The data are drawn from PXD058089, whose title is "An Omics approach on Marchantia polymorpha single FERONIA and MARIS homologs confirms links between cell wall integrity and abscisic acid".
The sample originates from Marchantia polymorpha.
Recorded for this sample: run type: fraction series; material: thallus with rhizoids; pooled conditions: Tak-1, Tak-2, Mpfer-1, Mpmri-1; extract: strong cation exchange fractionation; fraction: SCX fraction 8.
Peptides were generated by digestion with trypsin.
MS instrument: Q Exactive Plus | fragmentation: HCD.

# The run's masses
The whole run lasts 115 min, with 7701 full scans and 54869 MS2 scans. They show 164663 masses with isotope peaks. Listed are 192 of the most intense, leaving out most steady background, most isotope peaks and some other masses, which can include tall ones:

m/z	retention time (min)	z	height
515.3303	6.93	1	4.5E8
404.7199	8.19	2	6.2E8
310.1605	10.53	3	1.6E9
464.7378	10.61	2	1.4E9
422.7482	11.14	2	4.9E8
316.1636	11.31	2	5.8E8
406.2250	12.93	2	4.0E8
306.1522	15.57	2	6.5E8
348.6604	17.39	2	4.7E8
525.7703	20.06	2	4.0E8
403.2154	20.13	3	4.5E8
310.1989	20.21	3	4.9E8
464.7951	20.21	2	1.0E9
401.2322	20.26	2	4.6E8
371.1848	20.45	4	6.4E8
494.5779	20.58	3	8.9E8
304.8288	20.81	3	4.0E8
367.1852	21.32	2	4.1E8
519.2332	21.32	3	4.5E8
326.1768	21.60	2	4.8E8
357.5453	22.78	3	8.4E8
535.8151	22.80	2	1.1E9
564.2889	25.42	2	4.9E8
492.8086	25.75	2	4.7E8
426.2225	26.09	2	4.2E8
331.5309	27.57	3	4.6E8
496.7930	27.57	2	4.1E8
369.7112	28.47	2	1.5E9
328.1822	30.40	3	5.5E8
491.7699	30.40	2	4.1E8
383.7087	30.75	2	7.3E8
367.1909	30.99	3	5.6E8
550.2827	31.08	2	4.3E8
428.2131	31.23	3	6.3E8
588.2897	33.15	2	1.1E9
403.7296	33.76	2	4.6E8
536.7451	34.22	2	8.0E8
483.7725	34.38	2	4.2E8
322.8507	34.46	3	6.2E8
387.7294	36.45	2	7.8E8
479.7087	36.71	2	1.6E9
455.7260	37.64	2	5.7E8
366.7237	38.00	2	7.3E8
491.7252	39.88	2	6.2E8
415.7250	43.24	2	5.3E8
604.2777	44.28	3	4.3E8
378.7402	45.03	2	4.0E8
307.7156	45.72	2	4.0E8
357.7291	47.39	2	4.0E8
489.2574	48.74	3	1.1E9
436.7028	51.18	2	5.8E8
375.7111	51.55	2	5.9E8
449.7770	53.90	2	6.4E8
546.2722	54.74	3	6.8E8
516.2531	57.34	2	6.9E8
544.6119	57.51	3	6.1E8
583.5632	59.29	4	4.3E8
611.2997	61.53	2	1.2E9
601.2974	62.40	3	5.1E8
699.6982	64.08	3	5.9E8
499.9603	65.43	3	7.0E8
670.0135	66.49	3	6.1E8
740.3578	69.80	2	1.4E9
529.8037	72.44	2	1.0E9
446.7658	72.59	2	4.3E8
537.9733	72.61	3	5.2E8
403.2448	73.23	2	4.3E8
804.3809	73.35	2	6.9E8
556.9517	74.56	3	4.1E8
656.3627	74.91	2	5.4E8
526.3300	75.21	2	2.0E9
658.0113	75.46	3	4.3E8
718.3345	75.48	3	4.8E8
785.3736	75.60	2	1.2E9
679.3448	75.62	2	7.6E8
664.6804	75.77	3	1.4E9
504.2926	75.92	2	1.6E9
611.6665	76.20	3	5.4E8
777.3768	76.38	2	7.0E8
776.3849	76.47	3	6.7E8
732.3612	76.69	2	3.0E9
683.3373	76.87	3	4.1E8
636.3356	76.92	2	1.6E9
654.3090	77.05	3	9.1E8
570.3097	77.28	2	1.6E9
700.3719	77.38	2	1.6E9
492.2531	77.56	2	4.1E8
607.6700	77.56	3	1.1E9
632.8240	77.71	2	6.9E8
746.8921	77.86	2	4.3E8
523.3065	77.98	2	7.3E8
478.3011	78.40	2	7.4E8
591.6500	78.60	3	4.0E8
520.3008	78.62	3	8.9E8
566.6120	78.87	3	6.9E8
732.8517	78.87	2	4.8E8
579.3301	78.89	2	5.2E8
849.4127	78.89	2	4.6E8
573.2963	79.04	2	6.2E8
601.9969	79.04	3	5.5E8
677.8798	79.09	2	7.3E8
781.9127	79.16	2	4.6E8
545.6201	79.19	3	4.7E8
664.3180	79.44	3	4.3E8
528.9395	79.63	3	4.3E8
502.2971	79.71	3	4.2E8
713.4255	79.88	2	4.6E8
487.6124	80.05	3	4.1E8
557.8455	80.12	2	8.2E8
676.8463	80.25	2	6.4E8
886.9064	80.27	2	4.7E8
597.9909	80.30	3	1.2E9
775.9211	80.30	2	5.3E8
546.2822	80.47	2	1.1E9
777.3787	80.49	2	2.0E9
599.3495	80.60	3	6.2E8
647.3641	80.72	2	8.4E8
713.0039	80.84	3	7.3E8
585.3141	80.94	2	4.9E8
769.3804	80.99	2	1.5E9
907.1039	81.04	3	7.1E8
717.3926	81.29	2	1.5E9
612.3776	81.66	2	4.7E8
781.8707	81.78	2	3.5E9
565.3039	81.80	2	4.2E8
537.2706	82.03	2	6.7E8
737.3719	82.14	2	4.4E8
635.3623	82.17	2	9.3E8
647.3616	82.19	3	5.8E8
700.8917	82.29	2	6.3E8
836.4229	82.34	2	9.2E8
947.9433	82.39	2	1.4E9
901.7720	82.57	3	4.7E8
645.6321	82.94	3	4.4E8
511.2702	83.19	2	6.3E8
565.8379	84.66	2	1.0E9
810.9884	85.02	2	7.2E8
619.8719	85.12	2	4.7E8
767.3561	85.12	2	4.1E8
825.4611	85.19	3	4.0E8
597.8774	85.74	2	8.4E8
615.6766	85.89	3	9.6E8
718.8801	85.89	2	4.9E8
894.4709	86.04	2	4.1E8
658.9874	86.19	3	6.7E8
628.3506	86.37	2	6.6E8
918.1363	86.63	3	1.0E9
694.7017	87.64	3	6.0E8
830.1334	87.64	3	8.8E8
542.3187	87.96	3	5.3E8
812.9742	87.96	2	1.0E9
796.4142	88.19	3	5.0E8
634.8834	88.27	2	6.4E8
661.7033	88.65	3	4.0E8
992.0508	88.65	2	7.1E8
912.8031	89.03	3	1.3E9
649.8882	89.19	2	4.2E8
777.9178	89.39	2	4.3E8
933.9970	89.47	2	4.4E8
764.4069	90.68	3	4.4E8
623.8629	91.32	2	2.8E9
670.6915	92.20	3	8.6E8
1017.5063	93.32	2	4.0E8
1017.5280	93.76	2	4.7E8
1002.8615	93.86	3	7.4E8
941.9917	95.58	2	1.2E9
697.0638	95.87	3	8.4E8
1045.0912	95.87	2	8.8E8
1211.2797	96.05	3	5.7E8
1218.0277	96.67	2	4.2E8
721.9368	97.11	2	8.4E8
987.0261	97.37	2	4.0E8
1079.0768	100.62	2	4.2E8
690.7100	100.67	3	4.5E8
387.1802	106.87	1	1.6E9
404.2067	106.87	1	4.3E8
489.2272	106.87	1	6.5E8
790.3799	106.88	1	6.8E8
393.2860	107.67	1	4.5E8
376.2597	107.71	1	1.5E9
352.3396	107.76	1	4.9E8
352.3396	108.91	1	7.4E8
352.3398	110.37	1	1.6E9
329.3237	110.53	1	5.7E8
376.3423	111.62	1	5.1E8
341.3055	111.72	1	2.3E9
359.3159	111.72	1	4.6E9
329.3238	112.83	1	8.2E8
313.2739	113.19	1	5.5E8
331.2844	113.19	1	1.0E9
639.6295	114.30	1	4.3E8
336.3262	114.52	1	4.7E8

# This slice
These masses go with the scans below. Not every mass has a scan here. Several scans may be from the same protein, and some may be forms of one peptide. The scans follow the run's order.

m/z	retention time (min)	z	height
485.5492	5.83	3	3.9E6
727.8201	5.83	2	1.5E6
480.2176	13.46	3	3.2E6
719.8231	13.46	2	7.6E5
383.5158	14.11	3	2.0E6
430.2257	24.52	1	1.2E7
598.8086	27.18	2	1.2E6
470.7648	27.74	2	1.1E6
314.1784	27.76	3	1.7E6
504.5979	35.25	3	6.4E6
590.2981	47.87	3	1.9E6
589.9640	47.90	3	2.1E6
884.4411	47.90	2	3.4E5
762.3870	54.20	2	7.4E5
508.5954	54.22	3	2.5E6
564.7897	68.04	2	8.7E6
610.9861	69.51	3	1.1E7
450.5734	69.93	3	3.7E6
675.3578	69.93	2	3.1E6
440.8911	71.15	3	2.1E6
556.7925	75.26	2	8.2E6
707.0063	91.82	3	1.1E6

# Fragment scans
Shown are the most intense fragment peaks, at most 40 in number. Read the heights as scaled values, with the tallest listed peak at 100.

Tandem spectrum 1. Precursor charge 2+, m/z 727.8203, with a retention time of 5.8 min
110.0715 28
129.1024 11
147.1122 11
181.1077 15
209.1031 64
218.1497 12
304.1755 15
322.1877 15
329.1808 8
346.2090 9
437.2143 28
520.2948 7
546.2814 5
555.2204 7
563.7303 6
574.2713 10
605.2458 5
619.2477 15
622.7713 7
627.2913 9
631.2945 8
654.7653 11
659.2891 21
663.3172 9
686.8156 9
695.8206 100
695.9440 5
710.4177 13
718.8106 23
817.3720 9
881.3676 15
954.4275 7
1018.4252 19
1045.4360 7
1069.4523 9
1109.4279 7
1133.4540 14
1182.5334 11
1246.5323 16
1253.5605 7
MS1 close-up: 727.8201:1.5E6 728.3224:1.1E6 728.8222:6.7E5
Proposed peptides: {"HAIDHGSEM[Oxidation]DQAK": 0.99}
From: Enoyl-CoA hydratase (Mp_6g05140, A0AAF6BNQ1)
Annotated peaks:
  110.0715 immonium H
  129.1024 y1-H2O
  147.1122 y1
  181.1077 a2
  209.1031 b2
  218.1497 y2
  304.1755 b3-H2O
  322.1877 b3
  329.1808 y3-NH3
  346.2090 y3
  437.2143 b4
  546.2814 a5
  555.2204 b10++
  574.2713 b5
  619.2477 b11++
  627.2913 y12-CH4SO++
  631.2945 b6
  654.7653 b12++
  659.2891 y12++
  695.8206 prec-CH4SO++
  718.8106 prec-H2O++
  817.3720 y8-CH4SO
  881.3676 y8
  954.4275 y9-CH4SO
  1018.4252 y9
  1045.4360 b10-CH4SO
  1069.4523 y10-CH4SO
  1109.4279 b10
  1133.4540 y10
  1182.5334 y11-CH4SO
  1246.5323 y11

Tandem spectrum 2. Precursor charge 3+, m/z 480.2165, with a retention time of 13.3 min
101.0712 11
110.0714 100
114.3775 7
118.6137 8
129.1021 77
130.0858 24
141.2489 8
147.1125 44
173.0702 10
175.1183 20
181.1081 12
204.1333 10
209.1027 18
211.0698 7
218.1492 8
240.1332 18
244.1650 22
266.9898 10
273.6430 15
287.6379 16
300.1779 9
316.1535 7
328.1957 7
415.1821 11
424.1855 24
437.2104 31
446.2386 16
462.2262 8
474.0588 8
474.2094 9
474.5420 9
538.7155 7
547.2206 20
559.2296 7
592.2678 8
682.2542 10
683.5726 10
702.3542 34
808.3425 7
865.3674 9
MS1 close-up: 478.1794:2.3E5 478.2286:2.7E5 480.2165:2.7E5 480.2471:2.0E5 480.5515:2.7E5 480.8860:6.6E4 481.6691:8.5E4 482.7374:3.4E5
Relative to scan 1, the neutral mass is about 16.00 Da lighter. Recurring here: that scan's b2, b4, y1 and y2. Moved by the same mass, divided by the ion's charge: that scan's b10++ to 547.2206, y8 to 865.3674.
Proposed peptides: {"HAIDHGSEMDQAK": 0.99}
From: Enoyl-CoA hydratase (Mp_6g05140, A0AAF6BNQ1)
Annotated peaks:
  101.0712 immonium Q
  110.0714 immonium H
  129.1021 y1-H2O
  130.0858 y1-NH3
  147.1125 y1
  181.1081 a2
  209.1027 b2
  218.1492 y2
  287.6379 b5++
  316.1535 b6++
  328.1957 y3-H2O
  415.1821 b8-H2O++
  424.1855 b8++
  437.2104 b4
  474.2094 prec-H2O+++
  474.5420 prec-NH3+++
  547.2206 b10++
  559.2296 y10++
  592.2678 y5
  808.3425 y7
  865.3674 y8

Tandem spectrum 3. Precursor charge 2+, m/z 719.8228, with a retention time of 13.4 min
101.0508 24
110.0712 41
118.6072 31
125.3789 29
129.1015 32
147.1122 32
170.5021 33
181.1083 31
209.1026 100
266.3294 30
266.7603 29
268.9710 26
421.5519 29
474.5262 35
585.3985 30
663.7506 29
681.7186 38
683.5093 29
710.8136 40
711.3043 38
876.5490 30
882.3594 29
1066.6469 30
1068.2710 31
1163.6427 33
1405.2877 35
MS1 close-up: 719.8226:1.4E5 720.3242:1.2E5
Proposed peptides: {"HAIDHGSEMDQAK": 0.60}
From: Enoyl-CoA hydratase (Mp_6g05140, A0AAF6BNQ1), if the peptide is right
Annotated peaks:
  110.0712 immonium H
  129.1015 y1-H2O
  147.1122 y1
  181.1083 a2
  209.1026 b2
  710.8136 prec-H2O++
  711.3043 prec-NH3++

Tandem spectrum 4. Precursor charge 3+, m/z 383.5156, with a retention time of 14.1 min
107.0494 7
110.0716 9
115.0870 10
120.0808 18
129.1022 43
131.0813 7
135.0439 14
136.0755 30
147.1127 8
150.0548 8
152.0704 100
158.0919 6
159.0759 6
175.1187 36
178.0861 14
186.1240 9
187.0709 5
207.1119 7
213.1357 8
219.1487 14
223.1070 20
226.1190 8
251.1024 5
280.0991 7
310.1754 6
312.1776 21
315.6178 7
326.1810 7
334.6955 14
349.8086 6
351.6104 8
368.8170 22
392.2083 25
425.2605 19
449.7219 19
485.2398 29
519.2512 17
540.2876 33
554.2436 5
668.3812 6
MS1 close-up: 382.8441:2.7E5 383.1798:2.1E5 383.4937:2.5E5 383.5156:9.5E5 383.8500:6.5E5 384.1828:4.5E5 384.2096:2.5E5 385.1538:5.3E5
Proposed peptides: no confident match

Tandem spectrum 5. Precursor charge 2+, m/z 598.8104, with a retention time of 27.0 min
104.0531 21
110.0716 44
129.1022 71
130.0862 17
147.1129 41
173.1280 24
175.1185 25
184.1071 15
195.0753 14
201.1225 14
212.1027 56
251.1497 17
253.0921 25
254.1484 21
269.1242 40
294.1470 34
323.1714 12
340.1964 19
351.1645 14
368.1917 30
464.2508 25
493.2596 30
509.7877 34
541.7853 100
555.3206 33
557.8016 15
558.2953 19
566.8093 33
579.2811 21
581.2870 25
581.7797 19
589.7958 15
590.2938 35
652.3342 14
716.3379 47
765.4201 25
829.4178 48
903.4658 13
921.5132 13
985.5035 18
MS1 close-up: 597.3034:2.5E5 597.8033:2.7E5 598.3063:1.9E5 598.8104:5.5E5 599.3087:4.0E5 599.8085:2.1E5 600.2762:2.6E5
Proposed peptides: {"NPGVIHDAVM[Oxidation]K": 0.99}
From: Purple acid phosphatase (AXG93_4343s1190, A0A176VVN2)
Annotated peaks:
  104.0531 immonium M
  110.0716 immonium H
  129.1022 y1-H2O
  130.0862 y1-NH3
  147.1129 y1
  184.1071 a2
  195.0753 b2-NH3
  212.1027 b2
  251.1497 internal-IH
  253.0921 internal-HD
  254.1484 internal-PGV
  269.1242 b3
  294.1470 y2
  340.1964 a4
  351.1645 b4-NH3
  368.1917 b4
  464.2508 y4
  493.2596 y9++
  509.7877 y10-CH4SO++
  541.7853 y10++
  566.8093 prec-CH4SO++
  579.2811 y5
  589.7958 prec-H2O++
  590.2938 prec-NH3++
  716.3379 y6
  765.4201 y7-CH4SO
  829.4178 y7
  903.4658 b9
  921.5132 y9-CH4SO
  985.5035 y9

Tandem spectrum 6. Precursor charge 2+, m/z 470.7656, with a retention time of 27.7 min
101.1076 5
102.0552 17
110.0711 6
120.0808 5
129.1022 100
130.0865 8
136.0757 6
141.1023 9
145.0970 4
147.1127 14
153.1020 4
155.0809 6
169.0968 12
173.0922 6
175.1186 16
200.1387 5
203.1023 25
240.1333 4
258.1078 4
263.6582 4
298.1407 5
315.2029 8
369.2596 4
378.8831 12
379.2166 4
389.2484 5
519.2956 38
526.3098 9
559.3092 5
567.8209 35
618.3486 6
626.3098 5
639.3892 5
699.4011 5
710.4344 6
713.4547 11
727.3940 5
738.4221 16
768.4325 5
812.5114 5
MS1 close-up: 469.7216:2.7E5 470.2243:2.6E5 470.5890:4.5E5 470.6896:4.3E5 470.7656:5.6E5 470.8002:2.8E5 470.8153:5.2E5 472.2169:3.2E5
Proposed peptides: {"ATELHLTR": 0.90}
From: Uncharacterized protein (AXG93_3776s1050, A0A176VWS5)
Annotated peaks:
  102.0552 immonium E
  110.0711 immonium H
  145.0970 a2
  155.0809 b2-H2O
  173.0922 b2
  175.1186 y1
  263.6582 y4++
  389.2484 y3
  526.3098 y4
  639.3892 y5
  768.4325 y6

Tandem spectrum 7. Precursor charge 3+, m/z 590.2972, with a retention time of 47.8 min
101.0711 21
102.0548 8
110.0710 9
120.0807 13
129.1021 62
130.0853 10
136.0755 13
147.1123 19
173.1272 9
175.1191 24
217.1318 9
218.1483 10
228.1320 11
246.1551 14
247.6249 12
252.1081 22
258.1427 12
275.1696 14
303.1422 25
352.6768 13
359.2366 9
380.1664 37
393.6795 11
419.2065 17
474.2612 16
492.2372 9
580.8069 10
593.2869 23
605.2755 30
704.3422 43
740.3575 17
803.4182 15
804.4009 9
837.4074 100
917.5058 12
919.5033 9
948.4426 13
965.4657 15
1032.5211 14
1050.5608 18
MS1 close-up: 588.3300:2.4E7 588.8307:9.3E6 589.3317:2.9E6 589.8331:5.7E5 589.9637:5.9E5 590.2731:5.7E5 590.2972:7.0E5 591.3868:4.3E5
Proposed peptides: {"NHQPQVVQPFTSTER with an M+1 precursor": 0.99}
From: Uncharacterized protein (AXG93_1923s1290, A0A176VDF9)
Annotated peaks:
  101.0711 immonium Q
  102.0548 immonium E
  110.0710 immonium H
  120.0807 immonium F
  175.1191 y1
  228.1320 internal-QV
  252.1081 b2
  303.1422 b5++
  352.6768 b6++
  380.1664 b3
  419.2065 y7++
  492.2372 y4
  593.2869 y5
  605.2755 b5
  704.3422 b6
  740.3575 y6
  803.4182 b7
  837.4074 y7
  948.4426 y8-NH3
  965.4657 y8

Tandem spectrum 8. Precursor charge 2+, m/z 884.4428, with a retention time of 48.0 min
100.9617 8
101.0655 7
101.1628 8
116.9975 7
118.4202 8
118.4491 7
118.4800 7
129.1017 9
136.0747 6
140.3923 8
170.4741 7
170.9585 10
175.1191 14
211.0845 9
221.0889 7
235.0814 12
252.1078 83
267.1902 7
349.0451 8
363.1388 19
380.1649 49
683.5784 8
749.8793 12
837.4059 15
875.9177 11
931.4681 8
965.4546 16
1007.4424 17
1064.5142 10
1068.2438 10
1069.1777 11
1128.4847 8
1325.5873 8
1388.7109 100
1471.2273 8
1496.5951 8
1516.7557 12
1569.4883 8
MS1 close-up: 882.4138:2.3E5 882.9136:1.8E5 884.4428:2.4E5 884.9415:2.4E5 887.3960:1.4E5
Proposed peptides: {"NHQPQVVQPFTSTER": 0.90}
From: Uncharacterized protein (AXG93_1923s1290, A0A176VDF9)
Annotated peaks:
  175.1191 y1
  235.0814 b2-NH3
  252.1078 b2
  363.1388 b3-NH3
  380.1649 b3
  749.8793 y13-H2O++
  837.4059 y7
  875.9177 prec-NH3++
  931.4681 b8
  965.4546 y8
  1388.7109 y12
  1516.7557 y13

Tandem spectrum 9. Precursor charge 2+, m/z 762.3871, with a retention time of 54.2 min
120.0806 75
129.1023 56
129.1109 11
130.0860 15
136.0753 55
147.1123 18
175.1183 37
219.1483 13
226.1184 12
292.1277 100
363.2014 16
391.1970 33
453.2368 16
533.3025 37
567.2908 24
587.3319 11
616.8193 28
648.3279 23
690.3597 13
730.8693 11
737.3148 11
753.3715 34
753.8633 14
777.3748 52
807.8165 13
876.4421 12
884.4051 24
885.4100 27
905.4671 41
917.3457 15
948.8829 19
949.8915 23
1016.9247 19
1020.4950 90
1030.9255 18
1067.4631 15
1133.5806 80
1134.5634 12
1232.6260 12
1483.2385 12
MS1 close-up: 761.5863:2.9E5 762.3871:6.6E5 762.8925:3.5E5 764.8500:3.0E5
Proposed peptides: {"SGFVLDKEDASVTR": 0.99}
From: Alpha N-terminal protein methyltransferase 1 (AXG93_223s1000, A0A176W5F8)
Annotated peaks:
  120.0806 immonium F
  175.1183 y1
  292.1277 b3
  363.2014 a4
  391.1970 b4
  453.2368 y8++
  533.3025 y5
  567.2908 y10++
  616.8193 y11++
  648.3279 y6
  690.3597 y12++
  777.3748 y7
  876.4421 b8
  905.4671 y8
  1020.4950 y9
  1133.5806 y10

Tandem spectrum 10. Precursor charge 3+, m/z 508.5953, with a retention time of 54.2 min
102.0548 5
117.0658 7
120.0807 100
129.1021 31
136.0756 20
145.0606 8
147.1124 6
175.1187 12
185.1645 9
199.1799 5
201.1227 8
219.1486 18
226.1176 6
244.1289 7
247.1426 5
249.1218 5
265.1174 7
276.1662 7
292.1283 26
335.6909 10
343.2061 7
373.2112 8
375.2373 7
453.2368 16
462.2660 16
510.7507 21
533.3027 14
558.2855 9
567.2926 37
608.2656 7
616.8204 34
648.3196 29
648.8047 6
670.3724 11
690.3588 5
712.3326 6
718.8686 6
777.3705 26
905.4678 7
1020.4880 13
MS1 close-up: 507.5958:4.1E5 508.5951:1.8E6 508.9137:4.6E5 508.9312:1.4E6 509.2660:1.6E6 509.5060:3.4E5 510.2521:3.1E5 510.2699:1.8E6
The same neutral mass as scan 9, in a different charge state and at about the same time. Shared peaks include that scan's y5, y7, y8, y8++, y9, y10++, y11++ and y12++.
Proposed peptides: {"SGFVLDKEDASVTR": 0.99}
From: Alpha N-terminal protein methyltransferase 1 (AXG93_223s1000, A0A176W5F8)
Annotated peaks:
  102.0548 immonium E
  117.0658 a2
  120.0807 immonium F
  145.0606 b2
  175.1187 y1
  201.1227 internal-VT
  219.1486 internal-FV-CO
  244.1289 internal-DK
  247.1426 internal-FV
  276.1662 y2
  292.1283 b3
  375.2373 y3
  453.2368 y8++
  462.2660 y4
  510.7507 y9++
  533.3027 y5
  558.2855 y10-H2O++
  567.2926 y10++
  616.8204 y11++
  690.3588 y12++
  718.8686 y13++
  777.3705 y7
  905.4678 y8
  1020.4880 y9

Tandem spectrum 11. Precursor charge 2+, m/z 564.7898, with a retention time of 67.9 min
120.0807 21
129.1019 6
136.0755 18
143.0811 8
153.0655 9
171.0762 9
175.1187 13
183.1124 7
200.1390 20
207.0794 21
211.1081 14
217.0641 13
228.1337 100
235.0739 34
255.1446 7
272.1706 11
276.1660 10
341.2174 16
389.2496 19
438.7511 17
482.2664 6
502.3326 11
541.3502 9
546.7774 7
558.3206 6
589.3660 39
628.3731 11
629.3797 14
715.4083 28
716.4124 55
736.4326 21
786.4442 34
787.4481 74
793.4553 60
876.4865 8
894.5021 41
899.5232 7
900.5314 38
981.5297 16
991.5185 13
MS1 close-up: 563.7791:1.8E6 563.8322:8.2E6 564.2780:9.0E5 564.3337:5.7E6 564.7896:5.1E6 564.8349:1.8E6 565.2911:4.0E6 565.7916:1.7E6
Proposed peptides: {"M[Oxidation]STGFSILTR": 0.99}
From: Proteasome subunit beta (AXG93_154s1130, A0A176VI70)
Annotated peaks:
  120.0807 immonium F
  171.0762 b2-CH4SO
  175.1187 y1
  207.0794 a2
  217.0641 b2-H2O
  235.0739 b2
  276.1660 y2
  389.2496 y3
  438.7511 y8-H2O++
  482.2664 y9-H2O++
  502.3326 y4
  589.3660 y5
  736.4326 y6
  793.4553 y7
  876.4865 y8-H2O
  894.5021 y8
  981.5297 y9
Another precursor seems to contribute: LNIASSGVLPR, 2+, precursor 563.83. Ions: b2 228.1337, y2 272.1706, b3 341.2174, y6 628.3731, y7 715.4083, y8 786.4442, y9 899.5232

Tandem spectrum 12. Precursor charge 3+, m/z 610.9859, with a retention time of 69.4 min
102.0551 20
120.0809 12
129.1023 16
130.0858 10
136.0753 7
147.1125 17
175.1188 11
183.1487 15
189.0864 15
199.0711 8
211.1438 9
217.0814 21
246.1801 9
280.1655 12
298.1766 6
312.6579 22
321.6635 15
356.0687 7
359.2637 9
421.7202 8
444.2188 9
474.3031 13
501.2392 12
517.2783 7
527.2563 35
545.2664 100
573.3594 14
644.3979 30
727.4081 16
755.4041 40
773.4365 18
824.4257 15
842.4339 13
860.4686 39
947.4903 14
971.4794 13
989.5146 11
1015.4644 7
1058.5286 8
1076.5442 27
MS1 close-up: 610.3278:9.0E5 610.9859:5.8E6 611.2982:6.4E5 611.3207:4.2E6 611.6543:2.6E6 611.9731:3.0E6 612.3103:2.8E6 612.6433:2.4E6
Proposed peptides: {"RESATPLSESEAVDLVK": 0.99}
From: Proteasome subunit beta (AXG93_154s1130, A0A176VI70)
Annotated peaks:
  102.0551 immonium E
  129.1023 y1-H2O
  130.0858 y1-NH3
  147.1125 y1
  183.1487 internal-PL-CO
  189.0864 internal-ES-CO
  199.0711 internal-ES-H2O
  211.1438 internal-PL
  217.0814 internal-ES
  246.1801 y2
  280.1655 internal-PLS-H2O
  298.1766 internal-PLS
  312.6579 b6-H2O++
  321.6635 b6++
  359.2637 y3
  421.7202 b8++
  444.2188 b4
  527.2563 b5-H2O
  545.2664 b5
  573.3594 y5
  644.3979 y6
  727.4081 a7
  755.4041 b7
  773.4365 y7
  824.4257 b8-H2O
  842.4339 b8
  860.4686 y8
  971.4794 b9
  989.5146 y9
  1076.5442 y10

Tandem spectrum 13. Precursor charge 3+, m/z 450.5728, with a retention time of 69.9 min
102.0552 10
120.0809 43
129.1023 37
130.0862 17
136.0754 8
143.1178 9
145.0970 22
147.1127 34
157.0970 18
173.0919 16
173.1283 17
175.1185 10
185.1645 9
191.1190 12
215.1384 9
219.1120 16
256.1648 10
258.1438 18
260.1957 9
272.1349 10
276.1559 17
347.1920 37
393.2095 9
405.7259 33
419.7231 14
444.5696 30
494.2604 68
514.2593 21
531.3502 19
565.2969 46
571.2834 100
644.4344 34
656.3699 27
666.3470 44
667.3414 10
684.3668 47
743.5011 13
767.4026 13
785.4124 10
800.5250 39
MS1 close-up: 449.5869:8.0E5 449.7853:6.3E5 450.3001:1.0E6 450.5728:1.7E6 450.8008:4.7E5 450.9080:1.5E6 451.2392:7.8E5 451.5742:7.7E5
Proposed peptides: {"DRLEGLTAFAEK": 0.99}
From: Enoyl-CoA hydratase (Mp_6g05140, A0AAF6BNQ1)
Annotated peaks:
  102.0552 immonium E
  120.0809 immonium F
  129.1023 y1-H2O
  130.0862 y1-NH3
  145.0970 internal-TA-CO
  147.1127 y1
  173.0919 internal-TA
  191.1190 internal-AF-CO
  215.1384 internal-LT
  219.1120 internal-AF
  258.1438 y2-H2O
  272.1349 b2
  276.1559 y2
  347.1920 y3
  393.2095 b7++
  419.7231 b8-H2O++
  444.5696 prec-H2O+++
  494.2604 y4
  514.2593 b4
  565.2969 y5
  571.2834 b5
  656.3699 a6
  666.3470 y6
  667.3414 b6-NH3
  684.3668 b6
  767.4026 b7-H2O
  785.4124 b7

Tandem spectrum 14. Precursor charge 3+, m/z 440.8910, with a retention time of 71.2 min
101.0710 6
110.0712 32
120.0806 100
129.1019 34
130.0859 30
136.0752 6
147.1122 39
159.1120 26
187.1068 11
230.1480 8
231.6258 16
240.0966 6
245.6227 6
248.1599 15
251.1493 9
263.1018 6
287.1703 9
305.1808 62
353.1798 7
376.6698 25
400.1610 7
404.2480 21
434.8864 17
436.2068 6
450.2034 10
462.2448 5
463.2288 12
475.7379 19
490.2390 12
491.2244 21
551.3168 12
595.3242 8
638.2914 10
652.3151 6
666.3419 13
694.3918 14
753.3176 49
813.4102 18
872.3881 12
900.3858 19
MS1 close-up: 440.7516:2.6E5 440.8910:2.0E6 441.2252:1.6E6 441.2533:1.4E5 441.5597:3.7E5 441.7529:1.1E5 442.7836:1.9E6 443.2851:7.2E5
Proposed peptides: {"QELHFDFVGTK": 0.99}
From: Alpha N-terminal protein methyltransferase 1 (AXG93_223s1000, A0A176W5F8)
Annotated peaks:
  101.0710 a1
  110.0712 immonium H
  120.0806 immonium F
  129.1019 y1-H2O
  130.0859 y1-NH3
  147.1122 y1
  230.1480 y2-H2O
  240.0966 b2-H2O
  245.6227 b4-H2O++
  248.1599 y2
  251.1493 internal-LH
  263.1018 internal-FD
  287.1703 y3-H2O
  305.1808 y3
  353.1798 b3-H2O
  376.6698 b6-H2O++
  400.1610 internal-HFD
  404.2480 y4
  434.8864 prec-H2O+++
  450.2034 b7-H2O++
  475.7379 y8++
  490.2390 b4-H2O
  491.2244 b4-NH3
  551.3168 y5
  638.2914 b5-NH3
  666.3419 y6
  753.3176 b6-NH3
  813.4102 y7
  900.3858 b7-NH3

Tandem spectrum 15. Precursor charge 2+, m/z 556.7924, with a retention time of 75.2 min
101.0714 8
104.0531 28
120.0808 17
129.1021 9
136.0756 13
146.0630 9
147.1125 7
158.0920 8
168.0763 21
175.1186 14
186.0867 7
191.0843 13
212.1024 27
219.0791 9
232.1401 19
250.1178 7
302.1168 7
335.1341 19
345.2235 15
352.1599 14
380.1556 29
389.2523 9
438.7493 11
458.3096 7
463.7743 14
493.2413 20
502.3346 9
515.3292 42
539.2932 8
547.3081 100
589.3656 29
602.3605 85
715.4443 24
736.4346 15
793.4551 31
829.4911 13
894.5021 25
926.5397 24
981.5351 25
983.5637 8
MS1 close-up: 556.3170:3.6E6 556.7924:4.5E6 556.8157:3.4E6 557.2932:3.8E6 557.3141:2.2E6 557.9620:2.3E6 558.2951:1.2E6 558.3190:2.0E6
Compared with scan 11, the neutral mass is about 15.99 Da lighter. Shared peaks include that scan's y1, y3, y4, y5, y6, y7, y8 and y9. Shifted by that mass: scan 11's b2 to 219.0791.
Proposed peptides: {"MSTGFSILTR": 0.99}
From: Proteasome subunit beta (AXG93_154s1130, A0A176VI70)
Annotated peaks:
  104.0531 immonium M
  120.0808 immonium F
  158.0920 y1-NH3
  175.1186 y1
  191.0843 a2
  219.0791 b2
  302.1168 b3-H2O
  389.2523 y3
  438.7493 y8-H2O++
  502.3346 y4
  589.3656 y5
  736.4346 y6
  793.4551 y7
  894.5021 y8
  981.5351 y9
Another precursor seems to contribute: QGPNLSGLLGR, 2+, precursor 556.31. Ions: b2 186.0867, y2 232.1401, y3 345.2235, y4 458.3096, y5 515.3292, y6 602.3605, y7 715.4443, y8 829.4911, y9 926.5397, y10 983.5637

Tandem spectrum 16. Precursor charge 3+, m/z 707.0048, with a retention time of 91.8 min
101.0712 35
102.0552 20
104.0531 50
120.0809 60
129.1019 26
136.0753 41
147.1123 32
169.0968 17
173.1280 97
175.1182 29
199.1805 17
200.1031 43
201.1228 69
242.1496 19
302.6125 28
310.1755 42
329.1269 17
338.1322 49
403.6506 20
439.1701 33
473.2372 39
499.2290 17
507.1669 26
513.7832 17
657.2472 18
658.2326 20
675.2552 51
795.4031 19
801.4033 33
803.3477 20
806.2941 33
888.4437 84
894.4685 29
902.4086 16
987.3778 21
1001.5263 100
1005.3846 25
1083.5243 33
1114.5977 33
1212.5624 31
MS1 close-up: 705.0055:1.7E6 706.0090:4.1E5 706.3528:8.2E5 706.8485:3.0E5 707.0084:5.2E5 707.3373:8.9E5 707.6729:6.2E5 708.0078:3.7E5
Proposed peptides: {"QMSC[Carbamidomethyl]PAMAQLLSNTLYYK": 0.99}
From: Proteasome subunit beta (AXG93_154s1130, A0A176VI70)
Annotated peaks:
  101.0712 a1
  104.0531 immonium M
  129.1019 y1-H2O
  136.0753 immonium Y
  147.1123 y1
  169.0968 internal-PA
  173.1280 internal-LS-CO
  200.1031 internal-AQ
  201.1228 internal-LS
  242.1496 internal-QL
  310.1755 y2
  329.1269 b3-H2O
  473.2372 y3
  499.2290 internal-PAMAQ
  507.1669 b4
  657.2472 b6-H2O
  658.2326 b6-NH3
  675.2552 b6
  801.4033 y6
  806.2941 b7
  888.4437 y7
  987.3778 b9-H2O
  1001.5263 y8
  1005.3846 b9
  1114.5977 y9

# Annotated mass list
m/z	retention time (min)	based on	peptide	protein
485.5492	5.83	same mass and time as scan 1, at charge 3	HAIDHGSEM[Oxidation]DQAK	Enoyl-CoA hydratase (A0AAF6BNQ1)
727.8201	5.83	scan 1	HAIDHGSEM[Oxidation]DQAK	Enoyl-CoA hydratase (A0AAF6BNQ1)
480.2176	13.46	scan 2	HAIDHGSEMDQAK	Enoyl-CoA hydratase (A0AAF6BNQ1)
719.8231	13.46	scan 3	HAIDHGSEMDQAK (uncertain)	Enoyl-CoA hydratase (A0AAF6BNQ1), if the peptide is right
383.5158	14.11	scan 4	unknown	-
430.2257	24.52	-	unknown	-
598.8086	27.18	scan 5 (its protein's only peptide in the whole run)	NPGVIHDAVM[Oxidation]K	Purple acid phosphatase (A0A176VVN2) (rests on one peptide)
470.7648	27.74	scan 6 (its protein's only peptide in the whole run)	ATELHLTR	Uncharacterized protein (A0A176VWS5) (rests on one peptide)
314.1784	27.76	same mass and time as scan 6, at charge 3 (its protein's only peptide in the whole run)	ATELHLTR	Uncharacterized protein (A0A176VWS5) (rests on one peptide)
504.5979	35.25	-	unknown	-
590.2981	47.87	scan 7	NHQPQVVQPFTSTER with an M+1 precursor	Uncharacterized protein (A0A176VDF9)
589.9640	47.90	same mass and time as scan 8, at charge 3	NHQPQVVQPFTSTER	Uncharacterized protein (A0A176VDF9)
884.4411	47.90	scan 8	NHQPQVVQPFTSTER	Uncharacterized protein (A0A176VDF9)
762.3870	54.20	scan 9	SGFVLDKEDASVTR	Alpha N-terminal protein methyltransferase 1 (A0A176W5F8)
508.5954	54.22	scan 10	SGFVLDKEDASVTR	Alpha N-terminal protein methyltransferase 1 (A0A176W5F8)
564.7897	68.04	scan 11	M[Oxidation]STGFSILTR	Proteasome subunit beta (A0A176VI70)
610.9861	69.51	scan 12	RESATPLSESEAVDLVK	Proteasome subunit beta (A0A176VI70)
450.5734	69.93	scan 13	DRLEGLTAFAEK	Enoyl-CoA hydratase (A0AAF6BNQ1)
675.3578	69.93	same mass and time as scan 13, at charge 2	DRLEGLTAFAEK	Enoyl-CoA hydratase (A0AAF6BNQ1)
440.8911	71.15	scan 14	QELHFDFVGTK	Alpha N-terminal protein methyltransferase 1 (A0A176W5F8)
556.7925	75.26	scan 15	MSTGFSILTR	Proteasome subunit beta (A0A176VI70)
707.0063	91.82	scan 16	QMSC[Carbamidomethyl]PAMAQLLSNTLYYK	Proteasome subunit beta (A0A176VI70)

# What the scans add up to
- Scans 1, 2 and 13: 2 peptides of Enoyl-CoA hydratase (Mp_6g05140, A0AAF6BNQ1). These scans cover residues 318-330 and 347-358 of its 366 residues. Scan 3 may belong here too.
- Scans 9, 10 and 14: 2 peptides of Alpha N-terminal protein methyltransferase 1 (AXG93_223s1000, A0A176W5F8). These scans cover residues 266-276 and 340-353 of its 479 residues.
- Scans 11, 12, 15 and 16: 3 peptides of Proteasome subunit beta (AXG93_154s1130, A0A176VI70). These scans cover residues 51-60, 104-121 and 186-202 of its 239 residues.